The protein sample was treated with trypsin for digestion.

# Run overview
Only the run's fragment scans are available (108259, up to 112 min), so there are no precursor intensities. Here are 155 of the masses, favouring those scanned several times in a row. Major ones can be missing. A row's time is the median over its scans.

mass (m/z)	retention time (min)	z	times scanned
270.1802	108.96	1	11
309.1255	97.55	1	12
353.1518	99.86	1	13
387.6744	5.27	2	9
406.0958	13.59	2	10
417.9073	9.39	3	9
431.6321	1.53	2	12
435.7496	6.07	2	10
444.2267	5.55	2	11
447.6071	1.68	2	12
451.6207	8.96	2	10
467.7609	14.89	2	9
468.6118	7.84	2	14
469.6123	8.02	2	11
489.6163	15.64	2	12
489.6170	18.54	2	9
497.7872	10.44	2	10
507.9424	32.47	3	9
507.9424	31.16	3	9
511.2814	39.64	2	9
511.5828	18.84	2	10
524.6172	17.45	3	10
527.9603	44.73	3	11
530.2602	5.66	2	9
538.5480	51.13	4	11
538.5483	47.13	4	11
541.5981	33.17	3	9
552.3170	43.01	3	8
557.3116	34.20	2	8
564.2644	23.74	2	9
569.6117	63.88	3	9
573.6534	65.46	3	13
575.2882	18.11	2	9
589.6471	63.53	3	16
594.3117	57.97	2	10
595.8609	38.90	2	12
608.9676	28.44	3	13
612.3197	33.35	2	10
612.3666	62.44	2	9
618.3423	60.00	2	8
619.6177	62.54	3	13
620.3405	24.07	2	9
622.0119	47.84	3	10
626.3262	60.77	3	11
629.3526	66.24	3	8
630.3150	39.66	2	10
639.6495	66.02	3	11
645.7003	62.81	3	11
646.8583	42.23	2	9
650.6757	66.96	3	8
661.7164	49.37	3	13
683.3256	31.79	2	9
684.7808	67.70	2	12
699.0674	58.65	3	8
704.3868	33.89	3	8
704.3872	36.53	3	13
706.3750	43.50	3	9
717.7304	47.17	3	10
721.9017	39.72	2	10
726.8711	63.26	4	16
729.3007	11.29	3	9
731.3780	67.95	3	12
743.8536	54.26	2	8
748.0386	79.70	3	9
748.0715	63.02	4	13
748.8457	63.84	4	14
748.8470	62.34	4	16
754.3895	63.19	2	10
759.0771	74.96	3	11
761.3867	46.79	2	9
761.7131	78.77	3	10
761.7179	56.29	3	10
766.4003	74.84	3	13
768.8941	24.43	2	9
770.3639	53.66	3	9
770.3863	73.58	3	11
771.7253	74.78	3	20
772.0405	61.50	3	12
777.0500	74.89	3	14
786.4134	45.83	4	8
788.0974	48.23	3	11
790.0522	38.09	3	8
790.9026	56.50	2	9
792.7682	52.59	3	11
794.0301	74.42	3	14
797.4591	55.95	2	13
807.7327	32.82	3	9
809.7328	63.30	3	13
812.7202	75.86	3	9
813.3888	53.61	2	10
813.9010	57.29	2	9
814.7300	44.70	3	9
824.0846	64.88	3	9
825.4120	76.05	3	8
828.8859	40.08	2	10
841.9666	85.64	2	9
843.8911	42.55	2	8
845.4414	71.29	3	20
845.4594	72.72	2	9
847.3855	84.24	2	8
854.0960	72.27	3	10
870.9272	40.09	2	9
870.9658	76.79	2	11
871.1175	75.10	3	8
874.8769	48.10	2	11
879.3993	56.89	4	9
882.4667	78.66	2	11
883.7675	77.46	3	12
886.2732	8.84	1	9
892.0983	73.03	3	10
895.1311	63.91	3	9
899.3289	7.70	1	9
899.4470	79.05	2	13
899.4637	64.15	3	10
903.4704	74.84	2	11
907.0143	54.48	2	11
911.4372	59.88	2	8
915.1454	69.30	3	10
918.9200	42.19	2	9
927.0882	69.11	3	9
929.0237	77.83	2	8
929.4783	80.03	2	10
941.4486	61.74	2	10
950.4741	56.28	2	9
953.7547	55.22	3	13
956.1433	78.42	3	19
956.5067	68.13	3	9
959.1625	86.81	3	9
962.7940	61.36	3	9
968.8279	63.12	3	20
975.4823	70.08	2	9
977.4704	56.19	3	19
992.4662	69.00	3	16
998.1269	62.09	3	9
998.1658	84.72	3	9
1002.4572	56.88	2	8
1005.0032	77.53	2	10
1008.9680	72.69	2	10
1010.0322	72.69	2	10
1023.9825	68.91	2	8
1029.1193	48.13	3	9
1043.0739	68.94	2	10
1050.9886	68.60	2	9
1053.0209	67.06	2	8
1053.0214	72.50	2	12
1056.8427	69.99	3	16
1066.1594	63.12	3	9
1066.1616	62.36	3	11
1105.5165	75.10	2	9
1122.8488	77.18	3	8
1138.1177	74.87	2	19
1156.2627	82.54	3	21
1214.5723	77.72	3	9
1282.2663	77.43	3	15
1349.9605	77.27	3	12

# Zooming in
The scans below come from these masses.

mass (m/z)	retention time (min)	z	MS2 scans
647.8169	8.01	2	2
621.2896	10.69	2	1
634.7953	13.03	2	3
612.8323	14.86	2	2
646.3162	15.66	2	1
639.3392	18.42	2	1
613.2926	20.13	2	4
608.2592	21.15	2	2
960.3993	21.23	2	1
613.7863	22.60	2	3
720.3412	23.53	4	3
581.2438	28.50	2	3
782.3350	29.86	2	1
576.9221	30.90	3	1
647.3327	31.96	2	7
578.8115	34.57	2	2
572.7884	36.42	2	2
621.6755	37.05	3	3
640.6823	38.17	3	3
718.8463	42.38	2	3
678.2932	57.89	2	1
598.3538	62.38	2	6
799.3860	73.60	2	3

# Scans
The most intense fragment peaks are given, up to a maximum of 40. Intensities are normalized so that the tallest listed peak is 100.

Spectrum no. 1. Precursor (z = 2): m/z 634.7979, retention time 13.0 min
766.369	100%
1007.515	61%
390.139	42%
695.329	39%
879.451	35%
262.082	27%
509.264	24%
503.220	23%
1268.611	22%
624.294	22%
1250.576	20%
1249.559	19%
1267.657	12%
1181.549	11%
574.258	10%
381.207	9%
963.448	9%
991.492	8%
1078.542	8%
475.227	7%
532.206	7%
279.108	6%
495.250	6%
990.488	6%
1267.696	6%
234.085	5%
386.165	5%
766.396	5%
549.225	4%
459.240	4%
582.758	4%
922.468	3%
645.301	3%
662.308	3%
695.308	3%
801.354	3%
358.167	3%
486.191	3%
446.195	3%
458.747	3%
What it could be:
  [+43.0058]-SMQIAADQYAK, probability 65%
Fragment annotation:
766.369,y7
1007.515,y9
390.139,b3
695.329,y6
879.451,y8
262.082,b2
509.264,y4
503.220,b4
624.294,y5
574.258,b5
381.207,y3
475.227,a4
495.250,y9-H2O(2+)
990.488,y9-NH3
234.085,a2
386.165,internal AADQ
645.301,b6
486.191,b4-NH3

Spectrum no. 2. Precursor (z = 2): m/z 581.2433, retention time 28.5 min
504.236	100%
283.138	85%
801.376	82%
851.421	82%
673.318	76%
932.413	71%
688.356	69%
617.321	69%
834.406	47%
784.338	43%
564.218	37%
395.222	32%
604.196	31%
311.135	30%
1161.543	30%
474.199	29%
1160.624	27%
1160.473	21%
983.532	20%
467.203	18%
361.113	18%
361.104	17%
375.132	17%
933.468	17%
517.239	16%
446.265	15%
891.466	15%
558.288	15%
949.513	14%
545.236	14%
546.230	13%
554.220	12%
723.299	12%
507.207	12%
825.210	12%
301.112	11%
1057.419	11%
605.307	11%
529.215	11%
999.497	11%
What it could be:
  NDMQDYFTK, probability 99%
Fragment annotation:
801.376,y6
673.318,y5
932.413,y7
784.338,y6-NH3
395.222,y3
604.196,b5
361.113,b3
375.132,internal DMQ
558.288,y4
554.220,internal QDYF

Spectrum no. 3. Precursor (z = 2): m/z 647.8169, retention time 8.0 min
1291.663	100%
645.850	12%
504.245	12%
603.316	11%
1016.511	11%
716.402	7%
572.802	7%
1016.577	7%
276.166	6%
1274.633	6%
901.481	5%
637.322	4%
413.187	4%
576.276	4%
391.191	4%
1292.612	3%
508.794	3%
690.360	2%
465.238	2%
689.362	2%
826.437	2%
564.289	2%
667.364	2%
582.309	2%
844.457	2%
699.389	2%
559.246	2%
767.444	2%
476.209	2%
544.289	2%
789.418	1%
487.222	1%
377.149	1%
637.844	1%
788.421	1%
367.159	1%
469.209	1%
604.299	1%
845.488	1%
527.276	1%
What it could be:
  FQ[+0.9840]DGQIVTNGGR isolated at M+2, probability 60%
  FQDGQIVTNGGR isolated at M+3, probability 30%
Fragment annotation for the leading candidate:
504.245,y5
603.316,y6
1016.511,y10
716.402,y7
901.481,y9
1292.612,parent
844.457,y8
487.222,y5-NH3

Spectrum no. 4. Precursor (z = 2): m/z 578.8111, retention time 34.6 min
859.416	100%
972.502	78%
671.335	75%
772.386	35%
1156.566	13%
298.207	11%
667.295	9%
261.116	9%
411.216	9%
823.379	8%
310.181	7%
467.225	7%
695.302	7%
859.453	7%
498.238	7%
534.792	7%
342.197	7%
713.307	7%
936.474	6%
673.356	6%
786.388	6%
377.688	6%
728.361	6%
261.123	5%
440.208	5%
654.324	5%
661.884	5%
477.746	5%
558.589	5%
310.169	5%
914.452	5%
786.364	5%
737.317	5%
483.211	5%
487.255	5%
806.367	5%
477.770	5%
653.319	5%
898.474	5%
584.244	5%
What it could be:
  AILSTPYTYK, probability 99%
Fragment annotation:
859.416,y7
972.502,y8
671.335,y5
772.386,y6
298.207,b3
411.216,y3
310.181,y2
534.792,y9-NH3(2+)
377.688,y6-H2O(2+)
261.123,internal PY
654.324,y5-NH3
477.746,y8-H2O(2+)
653.319,y5-H2O

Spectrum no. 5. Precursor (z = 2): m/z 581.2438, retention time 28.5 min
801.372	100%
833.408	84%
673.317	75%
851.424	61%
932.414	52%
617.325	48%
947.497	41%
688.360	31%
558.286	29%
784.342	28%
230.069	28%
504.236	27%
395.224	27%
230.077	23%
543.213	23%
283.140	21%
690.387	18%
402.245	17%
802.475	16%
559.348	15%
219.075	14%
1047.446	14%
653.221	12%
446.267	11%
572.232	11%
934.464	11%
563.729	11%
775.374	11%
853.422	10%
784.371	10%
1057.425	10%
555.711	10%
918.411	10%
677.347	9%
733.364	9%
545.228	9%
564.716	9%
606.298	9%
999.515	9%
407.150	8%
Same precursor as scan 2 and at about the same time. The peaks in common include scan 2's y3, y4, y5, y6 and y7.
What it could be:
  NDMQDYFTK, probability 99%
Fragment annotation:
801.372,y6
673.317,y5
932.414,y7
558.286,y4
784.342,y6-NH3
395.224,y3
230.077,b2
1047.446,y8
572.232,parent-H2O(2+)

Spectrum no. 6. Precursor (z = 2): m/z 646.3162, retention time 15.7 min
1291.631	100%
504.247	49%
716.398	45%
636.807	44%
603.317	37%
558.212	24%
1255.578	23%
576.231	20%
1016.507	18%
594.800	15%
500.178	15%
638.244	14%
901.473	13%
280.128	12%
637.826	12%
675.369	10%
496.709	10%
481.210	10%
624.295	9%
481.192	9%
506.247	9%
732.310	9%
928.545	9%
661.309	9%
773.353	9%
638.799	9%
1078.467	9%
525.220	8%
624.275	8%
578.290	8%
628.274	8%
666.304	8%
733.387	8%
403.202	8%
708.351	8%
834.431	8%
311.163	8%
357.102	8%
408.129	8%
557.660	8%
What it could be:
  FQDGQIVTNGGR, probability 99%
Fragment annotation:
1291.631,parent
504.247,y5
716.398,y7
603.317,y6
576.231,b5
1016.507,y10
901.473,y9
403.202,y4

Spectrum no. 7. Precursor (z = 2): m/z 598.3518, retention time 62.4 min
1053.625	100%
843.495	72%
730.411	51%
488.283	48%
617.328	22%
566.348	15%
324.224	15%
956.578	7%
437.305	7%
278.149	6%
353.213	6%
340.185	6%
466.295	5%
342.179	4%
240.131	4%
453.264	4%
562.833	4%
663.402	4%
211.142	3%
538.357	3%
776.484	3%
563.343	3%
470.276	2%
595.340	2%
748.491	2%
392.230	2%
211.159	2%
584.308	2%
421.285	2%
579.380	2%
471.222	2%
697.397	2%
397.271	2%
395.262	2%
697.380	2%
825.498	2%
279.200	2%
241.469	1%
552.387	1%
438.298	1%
What it could be:
  AAPILLEPIMK, probability 99%
Fragment annotation:
1053.625,y9
843.495,y7
730.411,y6
488.283,y4
617.328,y5
566.348,internal PILLE
324.224,internal PIL
956.578,y8
437.305,internal PILL
278.149,y2
353.213,b4
340.185,internal LEP
466.295,b5
342.179,internal PIM
240.131,b3
453.264,internal LLEP
562.833,y10(2+)
663.402,internal PILLEP
211.142,internal PI
470.276,y8-NH3(2+)
579.380,b6
471.222,internal EPIM
395.262,internal APIL
825.498,y7-H2O

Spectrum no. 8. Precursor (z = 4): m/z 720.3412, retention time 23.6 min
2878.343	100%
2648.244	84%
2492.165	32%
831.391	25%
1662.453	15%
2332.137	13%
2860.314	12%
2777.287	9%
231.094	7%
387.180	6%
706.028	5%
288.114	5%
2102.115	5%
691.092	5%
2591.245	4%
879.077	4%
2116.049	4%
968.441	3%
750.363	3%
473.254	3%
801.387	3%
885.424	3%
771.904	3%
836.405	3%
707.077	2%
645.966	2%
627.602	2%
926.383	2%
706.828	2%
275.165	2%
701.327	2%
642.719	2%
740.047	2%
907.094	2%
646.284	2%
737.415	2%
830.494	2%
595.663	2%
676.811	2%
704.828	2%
What it could be:
  TEGVC[+57.0215]DTC[+57.0215]GDKLVLRDDDKPETVQK, probability 90%
Fragment annotation:
2878.343,parent
2648.244,y23
2492.165,y21
831.391,y21(3+)
2332.137,y20
2777.287,y24
231.094,b2
387.180,b4
706.028,y18(3+)
288.114,b3
2591.245,y22
2116.049,y18
771.904,y13(2+)
275.165,y2

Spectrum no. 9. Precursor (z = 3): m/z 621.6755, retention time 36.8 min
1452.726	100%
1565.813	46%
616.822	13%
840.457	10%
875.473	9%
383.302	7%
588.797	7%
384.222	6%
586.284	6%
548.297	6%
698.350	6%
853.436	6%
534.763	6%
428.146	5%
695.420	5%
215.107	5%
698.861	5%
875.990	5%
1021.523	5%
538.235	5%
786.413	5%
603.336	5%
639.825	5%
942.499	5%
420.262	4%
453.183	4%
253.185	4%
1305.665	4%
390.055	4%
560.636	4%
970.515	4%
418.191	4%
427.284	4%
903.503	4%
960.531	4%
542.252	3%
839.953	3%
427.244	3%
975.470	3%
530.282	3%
What it could be:
  IAIIGYGSQGHAHALNLK, probability 99%
Fragment annotation:
1452.726,y14
1565.813,y15
616.822,y12(2+)
875.473,y17(2+)
698.350,y13(2+)
695.420,y6
942.499,b10-H2O
1305.665,b13
903.503,b9
839.953,y16(2+)

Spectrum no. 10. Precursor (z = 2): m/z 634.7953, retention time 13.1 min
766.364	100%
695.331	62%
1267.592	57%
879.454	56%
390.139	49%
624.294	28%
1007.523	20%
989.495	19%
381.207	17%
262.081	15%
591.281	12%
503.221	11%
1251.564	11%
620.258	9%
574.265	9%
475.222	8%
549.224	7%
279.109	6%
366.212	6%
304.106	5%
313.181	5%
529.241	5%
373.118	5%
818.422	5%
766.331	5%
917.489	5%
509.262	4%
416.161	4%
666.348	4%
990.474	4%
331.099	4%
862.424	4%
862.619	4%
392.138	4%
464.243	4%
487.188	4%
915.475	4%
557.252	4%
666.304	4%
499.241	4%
What it could be:
  [+43.0058]-SMQIAADQYAK, probability 60%
Fragment annotation:
766.364,y7
695.331,y6
879.454,y8
390.139,b3
624.294,y5
1007.523,y9
989.495,y9-H2O
381.207,y3
262.081,b2
503.221,b4
574.265,b5
373.118,b3-NH3
509.262,y4
990.474,y9-NH3
862.424,y8-NH3

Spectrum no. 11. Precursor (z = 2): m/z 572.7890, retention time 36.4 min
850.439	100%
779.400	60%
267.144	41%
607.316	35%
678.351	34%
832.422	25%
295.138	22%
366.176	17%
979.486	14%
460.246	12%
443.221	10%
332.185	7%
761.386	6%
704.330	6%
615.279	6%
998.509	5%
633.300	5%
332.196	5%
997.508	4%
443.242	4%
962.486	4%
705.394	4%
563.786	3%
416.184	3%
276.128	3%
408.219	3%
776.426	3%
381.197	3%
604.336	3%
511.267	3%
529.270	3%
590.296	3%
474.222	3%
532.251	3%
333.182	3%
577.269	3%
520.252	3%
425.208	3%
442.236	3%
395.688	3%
What it could be:
  FFATAFQNAK, probability 99%
Fragment annotation:
850.439,y8
779.400,y7
267.144,a2
607.316,y5
678.351,y6
832.422,y8-H2O
295.138,b2
366.176,b3
979.486,y9-H2O
460.246,y4
443.221,y4-NH3
761.386,y7-H2O
998.509,y9 isotope
332.196,y3
997.508,y9
563.786,parent-H2O(2+)
381.197,y7-H2O(2+)
590.296,y5-NH3
520.252,b5-H2O
442.236,y4-H2O

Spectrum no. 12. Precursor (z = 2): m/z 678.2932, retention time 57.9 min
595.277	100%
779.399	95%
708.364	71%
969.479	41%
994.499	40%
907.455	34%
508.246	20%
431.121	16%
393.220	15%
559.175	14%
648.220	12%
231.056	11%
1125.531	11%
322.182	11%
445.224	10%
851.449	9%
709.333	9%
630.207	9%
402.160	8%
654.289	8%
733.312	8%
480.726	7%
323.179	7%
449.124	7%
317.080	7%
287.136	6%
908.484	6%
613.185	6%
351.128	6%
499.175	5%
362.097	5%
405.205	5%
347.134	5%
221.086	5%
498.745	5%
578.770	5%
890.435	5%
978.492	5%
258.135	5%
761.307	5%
What it could be:
  DDMSQALSDAFR, probability 70%
  DDMSQAISDAFR, probability 25%
Fragment annotation for the leading candidate:
595.277,y5
779.399,y7
708.364,y6
994.499,y9
907.455,y8
508.246,y4
431.121,b4-H2O
393.220,y3
559.175,b5-H2O
648.220,b6
231.056,b2
1125.531,y10
322.182,y2
445.224,y8-H2O(2+)
630.207,b6-H2O
733.312,a7
449.124,b4
362.097,b3
347.134,internal MSQ
890.435,y8-NH3
761.307,b7

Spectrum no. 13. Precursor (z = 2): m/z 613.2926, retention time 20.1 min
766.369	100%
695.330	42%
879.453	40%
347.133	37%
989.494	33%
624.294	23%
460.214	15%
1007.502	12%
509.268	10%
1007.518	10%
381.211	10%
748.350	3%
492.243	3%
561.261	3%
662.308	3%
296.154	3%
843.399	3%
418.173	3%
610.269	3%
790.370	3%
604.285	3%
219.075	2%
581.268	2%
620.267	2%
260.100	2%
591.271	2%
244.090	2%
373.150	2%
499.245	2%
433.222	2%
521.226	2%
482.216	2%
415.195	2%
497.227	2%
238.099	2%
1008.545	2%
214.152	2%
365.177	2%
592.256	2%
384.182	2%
What it could be:
  SMQIAADQYAK, probability 99%
Fragment annotation:
766.369,y7
695.330,y6
879.453,y8
347.133,b3
989.494,y9-H2O
624.294,y5
460.214,b4
509.268,y4
1007.518,y9
381.211,y3
748.350,y7-H2O
492.243,y4-NH3
561.261,y10-NH3(2+)
604.285,parent-H2O(2+)
219.075,b2
244.090,internal DQ

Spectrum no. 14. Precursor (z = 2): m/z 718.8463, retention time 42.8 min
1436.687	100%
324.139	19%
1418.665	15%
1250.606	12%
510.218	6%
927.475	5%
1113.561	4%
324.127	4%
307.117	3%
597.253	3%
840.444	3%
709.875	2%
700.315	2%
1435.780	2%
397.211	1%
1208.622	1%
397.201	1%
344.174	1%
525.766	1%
What it could be:
  WHWSSGSLVSYK, probability 90%
Fragment annotation:
1436.687,parent
324.139,b2
1250.606,y11
510.218,b3
927.475,y9
1113.561,y10
597.253,b4
840.444,y8
397.211,y3

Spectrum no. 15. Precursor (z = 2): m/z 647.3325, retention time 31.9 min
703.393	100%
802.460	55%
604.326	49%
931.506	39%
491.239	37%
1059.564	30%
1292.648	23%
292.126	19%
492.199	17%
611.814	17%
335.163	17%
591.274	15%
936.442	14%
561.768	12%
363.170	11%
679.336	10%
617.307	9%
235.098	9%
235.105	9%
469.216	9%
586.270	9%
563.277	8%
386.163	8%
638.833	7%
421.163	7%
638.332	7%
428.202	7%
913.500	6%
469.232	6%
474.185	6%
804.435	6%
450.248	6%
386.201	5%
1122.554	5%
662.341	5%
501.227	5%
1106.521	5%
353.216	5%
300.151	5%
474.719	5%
What it could be:
  AYGAEVVLTDGAK, probability 99%
Fragment annotation:
703.393,y7
802.460,y8
604.326,y6
931.506,y9
491.239,y5
1059.564,y11
292.126,b3
492.199,b5
611.814,y12(2+)
591.274,b6
363.170,b4
235.105,b2
563.277,a6
638.833,parent-NH3(2+)
638.332,parent-H2O(2+)
913.500,y9-H2O
300.151,internal AEV

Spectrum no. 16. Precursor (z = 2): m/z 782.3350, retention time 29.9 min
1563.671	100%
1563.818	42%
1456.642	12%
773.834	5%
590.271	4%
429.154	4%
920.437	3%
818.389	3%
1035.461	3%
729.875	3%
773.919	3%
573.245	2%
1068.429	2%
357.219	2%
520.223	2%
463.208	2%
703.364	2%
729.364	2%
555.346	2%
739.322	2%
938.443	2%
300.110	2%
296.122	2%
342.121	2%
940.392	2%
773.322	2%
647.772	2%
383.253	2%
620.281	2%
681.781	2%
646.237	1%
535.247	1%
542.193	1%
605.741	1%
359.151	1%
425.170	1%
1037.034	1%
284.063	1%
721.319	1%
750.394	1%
What it could be:
  SPEDTDTDLMFHR, probability 90%
Fragment annotation:
1563.671,parent
773.834,parent-NH3(2+)
429.154,b4
818.389,y6
703.364,y5
296.122,b3-H2O
773.322,parent-H2O(2+)
681.781,y11-NH3(2+)

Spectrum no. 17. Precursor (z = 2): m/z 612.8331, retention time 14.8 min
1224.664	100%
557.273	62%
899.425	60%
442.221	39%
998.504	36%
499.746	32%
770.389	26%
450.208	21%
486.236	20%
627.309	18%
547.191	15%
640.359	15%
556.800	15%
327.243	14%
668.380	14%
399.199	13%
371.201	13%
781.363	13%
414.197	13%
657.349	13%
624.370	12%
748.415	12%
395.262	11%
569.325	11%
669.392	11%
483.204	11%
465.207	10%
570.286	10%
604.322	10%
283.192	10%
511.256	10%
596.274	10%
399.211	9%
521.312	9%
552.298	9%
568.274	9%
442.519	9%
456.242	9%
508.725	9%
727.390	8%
What it could be:
  LIVENVASSHR, probability 99%
Fragment annotation:
1224.664,parent
557.273,y5
899.425,y8
998.504,y9
499.746,y9(2+)
770.389,y7
450.208,y8(2+)
486.236,y4
668.380,b6
414.197,internal ENVA
569.325,b5
604.322,parent-NH3(2+)
399.211,y3
552.298,b5-NH3
456.242,internal IVEN

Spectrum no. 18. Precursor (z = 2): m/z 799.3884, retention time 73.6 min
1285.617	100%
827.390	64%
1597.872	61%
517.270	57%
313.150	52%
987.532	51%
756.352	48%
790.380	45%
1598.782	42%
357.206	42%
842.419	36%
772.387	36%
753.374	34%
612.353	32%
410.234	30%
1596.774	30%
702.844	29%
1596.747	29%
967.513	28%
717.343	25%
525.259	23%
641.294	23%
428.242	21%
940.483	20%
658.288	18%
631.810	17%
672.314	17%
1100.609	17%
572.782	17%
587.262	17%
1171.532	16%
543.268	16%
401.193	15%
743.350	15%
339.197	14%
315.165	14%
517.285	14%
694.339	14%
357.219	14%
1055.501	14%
What it could be:
  AALTADDIAKEADFF, probability 99%
Fragment annotation:
1285.617,b13
827.390,y7
313.150,y2
756.352,y6
790.380,parent-H2O(2+)
842.419,b9
753.374,b8-H2O
410.234,b5-H2O
525.259,b6-H2O
428.242,b5
940.483,y8
658.288,b7
543.268,b6
339.197,b4-H2O
357.219,b4
1055.501,y9

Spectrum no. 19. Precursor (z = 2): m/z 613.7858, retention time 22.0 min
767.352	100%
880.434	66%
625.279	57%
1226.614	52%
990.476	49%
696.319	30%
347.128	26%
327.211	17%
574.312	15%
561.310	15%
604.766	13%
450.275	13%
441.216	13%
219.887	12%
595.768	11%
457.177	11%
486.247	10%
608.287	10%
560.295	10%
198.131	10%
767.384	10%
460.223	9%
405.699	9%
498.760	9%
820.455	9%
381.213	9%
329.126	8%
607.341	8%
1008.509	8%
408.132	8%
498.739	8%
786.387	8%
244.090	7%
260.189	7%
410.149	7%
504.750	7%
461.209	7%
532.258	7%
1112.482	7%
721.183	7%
Relative to scan 13, this peptide measures about 0.99 Da heavier. Shared peaks include that scan's b4 and y3. Shifted by that mass: that scan's y5 to 625.279, y6 to 696.319, y7 to 767.352, y8 to 880.434, y9 to 1008.509.
What it could be:
  SMQIAADQ[+0.9840]YAK, probability 95%
Fragment annotation:
767.352,y7
880.434,y8
625.279,y5
990.476,y9-H2O
696.319,y6
460.223,b4
381.213,y3
329.126,b3-H2O
1008.509,y9
504.750,y9(2+)

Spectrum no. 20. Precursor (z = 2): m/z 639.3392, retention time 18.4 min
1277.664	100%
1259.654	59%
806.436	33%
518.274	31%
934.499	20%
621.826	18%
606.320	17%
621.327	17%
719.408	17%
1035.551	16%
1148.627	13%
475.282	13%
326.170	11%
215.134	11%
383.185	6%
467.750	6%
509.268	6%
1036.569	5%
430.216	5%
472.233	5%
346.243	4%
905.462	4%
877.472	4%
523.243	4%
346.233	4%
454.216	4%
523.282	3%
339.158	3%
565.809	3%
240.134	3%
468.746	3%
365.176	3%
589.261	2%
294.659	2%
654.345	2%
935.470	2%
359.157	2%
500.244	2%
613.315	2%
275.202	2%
What it could be: no reliable match

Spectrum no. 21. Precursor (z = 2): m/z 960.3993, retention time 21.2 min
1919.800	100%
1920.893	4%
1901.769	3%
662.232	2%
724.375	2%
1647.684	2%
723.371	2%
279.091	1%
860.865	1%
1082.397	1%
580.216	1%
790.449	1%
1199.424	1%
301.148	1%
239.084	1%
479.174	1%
What it could be:
  NSAYDEEAMADYKEGAR, probability 60%
Fragment annotation:
1919.800,parent
662.232,b6-H2O
1647.684,y14
723.371,y6
1082.397,b10

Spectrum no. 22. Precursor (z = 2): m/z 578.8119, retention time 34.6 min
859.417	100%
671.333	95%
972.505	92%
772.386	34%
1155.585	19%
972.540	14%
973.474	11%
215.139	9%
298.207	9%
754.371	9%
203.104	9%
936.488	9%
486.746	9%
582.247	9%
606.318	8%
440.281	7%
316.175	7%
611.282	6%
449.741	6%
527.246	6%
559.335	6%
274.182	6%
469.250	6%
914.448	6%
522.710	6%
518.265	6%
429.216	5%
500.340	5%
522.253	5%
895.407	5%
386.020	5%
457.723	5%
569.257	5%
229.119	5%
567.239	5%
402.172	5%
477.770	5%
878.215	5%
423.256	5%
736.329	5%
The same precursor as scan 4 and at about the same time. The peaks in common include scan 4's b3, y5, y6, y7 and y8.
What it could be:
  AILSTPYTYK, probability 90%
Fragment annotation:
859.417,y7
671.333,y5
972.505,y8
772.386,y6
298.207,b3
754.371,y6-H2O
486.746,y8(2+)

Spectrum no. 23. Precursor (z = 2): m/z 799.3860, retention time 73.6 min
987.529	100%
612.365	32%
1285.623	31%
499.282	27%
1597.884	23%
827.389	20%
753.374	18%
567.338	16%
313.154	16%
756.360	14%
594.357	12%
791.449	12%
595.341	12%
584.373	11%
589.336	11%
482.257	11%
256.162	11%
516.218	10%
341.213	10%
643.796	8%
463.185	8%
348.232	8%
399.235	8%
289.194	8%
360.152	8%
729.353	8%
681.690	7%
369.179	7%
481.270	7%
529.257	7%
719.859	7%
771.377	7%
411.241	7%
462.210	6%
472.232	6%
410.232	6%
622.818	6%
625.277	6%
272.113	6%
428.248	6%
Same precursor as scan 18 and at about the same time. Shared peaks include scan 18's b5, b13, y2, y6 and y7.
What it could be:
  AALTADDIAKEADFF, probability 90%
Fragment annotation:
1285.623,b13
827.389,y7
753.374,b8-H2O
313.154,y2
756.360,y6
256.162,b3
771.377,b8
410.232,b5-H2O
428.248,b5

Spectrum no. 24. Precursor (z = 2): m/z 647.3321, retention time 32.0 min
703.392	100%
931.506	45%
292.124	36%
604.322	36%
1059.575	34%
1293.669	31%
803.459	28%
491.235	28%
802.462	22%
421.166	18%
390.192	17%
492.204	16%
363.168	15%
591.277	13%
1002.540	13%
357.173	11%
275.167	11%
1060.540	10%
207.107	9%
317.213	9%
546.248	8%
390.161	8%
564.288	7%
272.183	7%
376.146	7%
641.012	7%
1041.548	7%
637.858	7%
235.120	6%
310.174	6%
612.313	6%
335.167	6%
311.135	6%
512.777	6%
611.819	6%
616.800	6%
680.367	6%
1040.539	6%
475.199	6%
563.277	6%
The same precursor as scan 15 and at about the same time. The peaks in common include scan 15's b6, y5, y6, y7, y8, y9, y11 and y12(2+).
What it could be:
  AYGAEVVLTDGAK, probability 99%
Fragment annotation:
703.392,y7
931.506,y9
292.124,b3
604.322,y6
1059.575,y11
491.235,y5
802.462,y8
421.166,internal YGAE
390.192,y4
492.204,b5
363.168,b4
591.277,b6
1002.540,y10
357.173,internal GAEV
275.167,y3
207.107,a2
1041.548,y11-H2O
335.167,a4
611.819,y12(2+)
563.277,a6

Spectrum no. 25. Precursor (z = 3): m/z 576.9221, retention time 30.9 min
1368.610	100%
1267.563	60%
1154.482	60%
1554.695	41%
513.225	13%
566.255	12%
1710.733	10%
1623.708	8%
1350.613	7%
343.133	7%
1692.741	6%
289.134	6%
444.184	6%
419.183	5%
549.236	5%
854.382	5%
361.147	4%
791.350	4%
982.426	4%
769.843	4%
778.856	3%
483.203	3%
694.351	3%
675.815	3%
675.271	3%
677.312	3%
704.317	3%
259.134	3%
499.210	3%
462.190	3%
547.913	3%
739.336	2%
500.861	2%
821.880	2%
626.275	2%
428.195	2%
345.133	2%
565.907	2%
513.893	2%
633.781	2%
What it could be:
  SSWTLGDQC[+57.0215]KFEDR, probability 99%
Fragment annotation:
1368.610,y11
1267.563,y10
1154.482,y9
1554.695,y12
566.255,y4
1623.708,y13-H2O
1350.613,y11-H2O
343.133,b3-H2O
444.184,b4-H2O
419.183,y3
549.236,y8(2+)
854.382,y6
361.147,b3
982.426,y7
483.203,y7-NH3(2+)
694.351,y5
675.815,y11-H2O(2+)
677.312,y5-NH3
462.190,b4
547.913,y13(3+)

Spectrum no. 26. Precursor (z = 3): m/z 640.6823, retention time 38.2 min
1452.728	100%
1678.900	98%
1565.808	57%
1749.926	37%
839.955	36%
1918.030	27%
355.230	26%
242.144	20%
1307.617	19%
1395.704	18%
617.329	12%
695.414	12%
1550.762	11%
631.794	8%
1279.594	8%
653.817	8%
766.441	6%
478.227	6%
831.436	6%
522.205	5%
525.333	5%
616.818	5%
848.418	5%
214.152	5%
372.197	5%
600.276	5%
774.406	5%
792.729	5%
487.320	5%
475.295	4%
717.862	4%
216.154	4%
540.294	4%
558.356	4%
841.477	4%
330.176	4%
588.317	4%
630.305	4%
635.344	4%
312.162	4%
Against scan 9, this peptide measures about 57.02 Da heavier. Shared peaks include that scan's y6, y12(2+), y14, y15 and y16(2+).
What it could be:
  [+57.0215]-IAIIGYGSQGHAHALNLK, probability 75%
Fragment annotation:
1452.728,y14
1678.900,y16
1565.808,y15
1749.926,y17
839.955,y16(2+)
355.230,b3
242.144,b2
1395.704,y13
695.414,y6
766.441,y7
831.436,y16-NH3(2+)
525.333,b5
616.818,y12(2+)
214.152,a2
774.406,y15-H2O(2+)
487.320,y4
717.862,y14-H2O(2+)
558.356,y5
588.317,y11(2+)

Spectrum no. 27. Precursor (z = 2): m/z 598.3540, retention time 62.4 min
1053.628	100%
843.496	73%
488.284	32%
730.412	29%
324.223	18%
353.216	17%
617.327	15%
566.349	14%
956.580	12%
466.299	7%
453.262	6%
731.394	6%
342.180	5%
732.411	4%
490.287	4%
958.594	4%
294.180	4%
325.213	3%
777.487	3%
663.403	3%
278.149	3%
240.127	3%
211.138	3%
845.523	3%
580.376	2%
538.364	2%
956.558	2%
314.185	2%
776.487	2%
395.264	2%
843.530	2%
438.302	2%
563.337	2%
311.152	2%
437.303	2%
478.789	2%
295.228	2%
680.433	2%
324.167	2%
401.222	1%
Same precursor as scan 7 and at about the same time. The peaks in common include scan 7's b5, y2, y4, y5, y6, y7, y8 and y9.
What it could be:
  AAPILLEPIMK, probability 99%
Fragment annotation:
1053.628,y9
843.496,y7
488.284,y4
730.412,y6
324.223,internal PIL
353.216,b4
617.327,y5
566.349,internal PILLE
956.580,y8
466.299,b5
342.180,internal PIM
663.403,internal PILLEP
278.149,y2
395.264,internal APIL
438.302,a5
478.789,y8(2+)

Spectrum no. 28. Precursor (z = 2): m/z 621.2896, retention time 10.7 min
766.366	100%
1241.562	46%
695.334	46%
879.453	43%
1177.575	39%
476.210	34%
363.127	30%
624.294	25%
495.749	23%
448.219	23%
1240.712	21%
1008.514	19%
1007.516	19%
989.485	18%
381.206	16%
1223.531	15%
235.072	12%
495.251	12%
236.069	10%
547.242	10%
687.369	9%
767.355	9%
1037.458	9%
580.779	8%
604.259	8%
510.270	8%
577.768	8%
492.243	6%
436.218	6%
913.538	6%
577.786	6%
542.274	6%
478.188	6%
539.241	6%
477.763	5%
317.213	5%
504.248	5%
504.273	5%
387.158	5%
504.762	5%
Against scan 13, this peptide measures about 15.99 Da heavier. The peaks in common include scan 13's y3, y5, y6, y7, y8 and y9. Shifted by that mass: scan 13's b2 to 235.072, b3 to 363.127, b4 to 476.210.
What it could be:
  SM[+15.9949]QIAADQYAK, probability 99%
Fragment annotation:
766.366,y7
695.334,y6
879.453,y8
476.210,b4
363.127,b3
624.294,y5
495.749,y9-NH3(2+)
448.219,a4
1008.514,y9 isotope
1007.516,y9
989.485,y9-H2O
381.206,y3
235.072,b2
495.251,y9-H2O(2+)
547.242,b5
492.243,y4-NH3
577.786,y10(2+)
478.188,internal ADQY
504.248,y9(2+)

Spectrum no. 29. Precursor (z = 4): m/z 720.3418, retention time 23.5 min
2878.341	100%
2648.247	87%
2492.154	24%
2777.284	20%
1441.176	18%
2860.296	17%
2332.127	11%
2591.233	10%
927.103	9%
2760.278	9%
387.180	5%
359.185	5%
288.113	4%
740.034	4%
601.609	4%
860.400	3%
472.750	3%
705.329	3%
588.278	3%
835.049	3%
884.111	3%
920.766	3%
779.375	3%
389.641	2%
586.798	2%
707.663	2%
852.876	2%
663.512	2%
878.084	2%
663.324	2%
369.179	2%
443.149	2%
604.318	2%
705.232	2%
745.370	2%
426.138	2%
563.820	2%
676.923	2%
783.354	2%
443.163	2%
Same precursor as scan 8 and at about the same time. Recurring here: that scan's b3, b4, y20, y21, y22, y23 and y24.
What it could be:
  TEGVC[+57.0215]DTC[+57.0215]GDKLVLRDDDKPETVQK, probability 90%
Fragment annotation:
2878.341,parent
2648.247,y23
2492.154,y21
2777.284,y24
2332.127,y20
2591.233,y22
2760.278,y24-NH3
387.180,b4
288.113,b3
472.750,y8(2+)

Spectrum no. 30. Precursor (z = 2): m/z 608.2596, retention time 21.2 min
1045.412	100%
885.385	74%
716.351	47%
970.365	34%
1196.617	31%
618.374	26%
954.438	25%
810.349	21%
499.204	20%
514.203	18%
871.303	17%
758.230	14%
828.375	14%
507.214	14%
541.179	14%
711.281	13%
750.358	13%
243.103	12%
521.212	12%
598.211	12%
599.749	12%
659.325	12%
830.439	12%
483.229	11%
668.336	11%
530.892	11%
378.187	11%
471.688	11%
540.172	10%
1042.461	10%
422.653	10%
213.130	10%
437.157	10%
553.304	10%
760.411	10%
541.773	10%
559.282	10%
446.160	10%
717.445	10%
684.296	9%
What it could be:
  GIC[+57.0215]GC[+57.0215]DAHGIVG, probability 99%
Fragment annotation:
1045.412,y10
885.385,y9
810.349,y8-H2O
514.203,y10-H2O(2+)
871.303,b8
828.375,y8
521.212,b10(2+)
599.749,parent-NH3(2+)
668.336,y7
553.304,y6

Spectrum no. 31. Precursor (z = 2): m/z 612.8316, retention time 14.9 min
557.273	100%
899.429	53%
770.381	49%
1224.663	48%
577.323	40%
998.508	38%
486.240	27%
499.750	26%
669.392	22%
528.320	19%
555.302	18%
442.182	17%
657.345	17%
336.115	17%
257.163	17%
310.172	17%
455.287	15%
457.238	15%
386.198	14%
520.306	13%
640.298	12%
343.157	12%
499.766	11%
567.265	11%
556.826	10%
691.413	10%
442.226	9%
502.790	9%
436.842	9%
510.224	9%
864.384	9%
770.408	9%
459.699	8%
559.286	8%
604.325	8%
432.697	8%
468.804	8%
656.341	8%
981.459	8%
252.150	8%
Same precursor as scan 17 and at about the same time. Shared peaks include that scan's y4, y5, y7, y8, y9 and y9(2+).
What it could be:
  LIVENVASSHR, probability 99%
Fragment annotation:
557.273,y5
899.429,y8
770.381,y7
1224.663,parent
998.508,y9
486.240,y4
499.750,y9(2+)
455.287,b4
343.157,internal VEN
442.226,internal VENV
604.325,parent-NH3(2+)
656.341,y6
981.459,y9-NH3

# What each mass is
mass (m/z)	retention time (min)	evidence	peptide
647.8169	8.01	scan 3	FQ[+0.9840]DGQIVTNGGR isolated at M+2 (uncertain)
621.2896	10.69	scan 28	SM[+15.9949]QIAADQYAK
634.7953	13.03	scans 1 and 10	[+43.0058]-SMQIAADQYAK (uncertain)
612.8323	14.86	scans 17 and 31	LIVENVASSHR
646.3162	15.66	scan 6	FQDGQIVTNGGR
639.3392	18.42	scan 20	unassigned
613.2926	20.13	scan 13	SMQIAADQYAK
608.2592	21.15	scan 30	GIC[+57.0215]GC[+57.0215]DAHGIVG
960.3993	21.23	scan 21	NSAYDEEAMADYKEGAR (uncertain)
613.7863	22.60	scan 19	SMQIAADQ[+0.9840]YAK
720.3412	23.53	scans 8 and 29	TEGVC[+57.0215]DTC[+57.0215]GDKLVLRDDDKPETVQK
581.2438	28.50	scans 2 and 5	NDMQDYFTK
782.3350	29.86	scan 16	SPEDTDTDLMFHR
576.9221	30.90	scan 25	SSWTLGDQC[+57.0215]KFEDR
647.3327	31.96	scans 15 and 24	AYGAEVVLTDGAK
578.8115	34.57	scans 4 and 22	AILSTPYTYK
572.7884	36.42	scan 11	FFATAFQNAK
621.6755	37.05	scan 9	IAIIGYGSQGHAHALNLK
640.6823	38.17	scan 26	[+57.0215]-IAIIGYGSQGHAHALNLK (uncertain)
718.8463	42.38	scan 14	WHWSSGSLVSYK
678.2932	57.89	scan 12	DDMSQALSDAFR (I or L uncertain)
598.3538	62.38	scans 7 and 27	AAPILLEPIMK
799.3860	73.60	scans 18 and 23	AALTADDIAKEADFF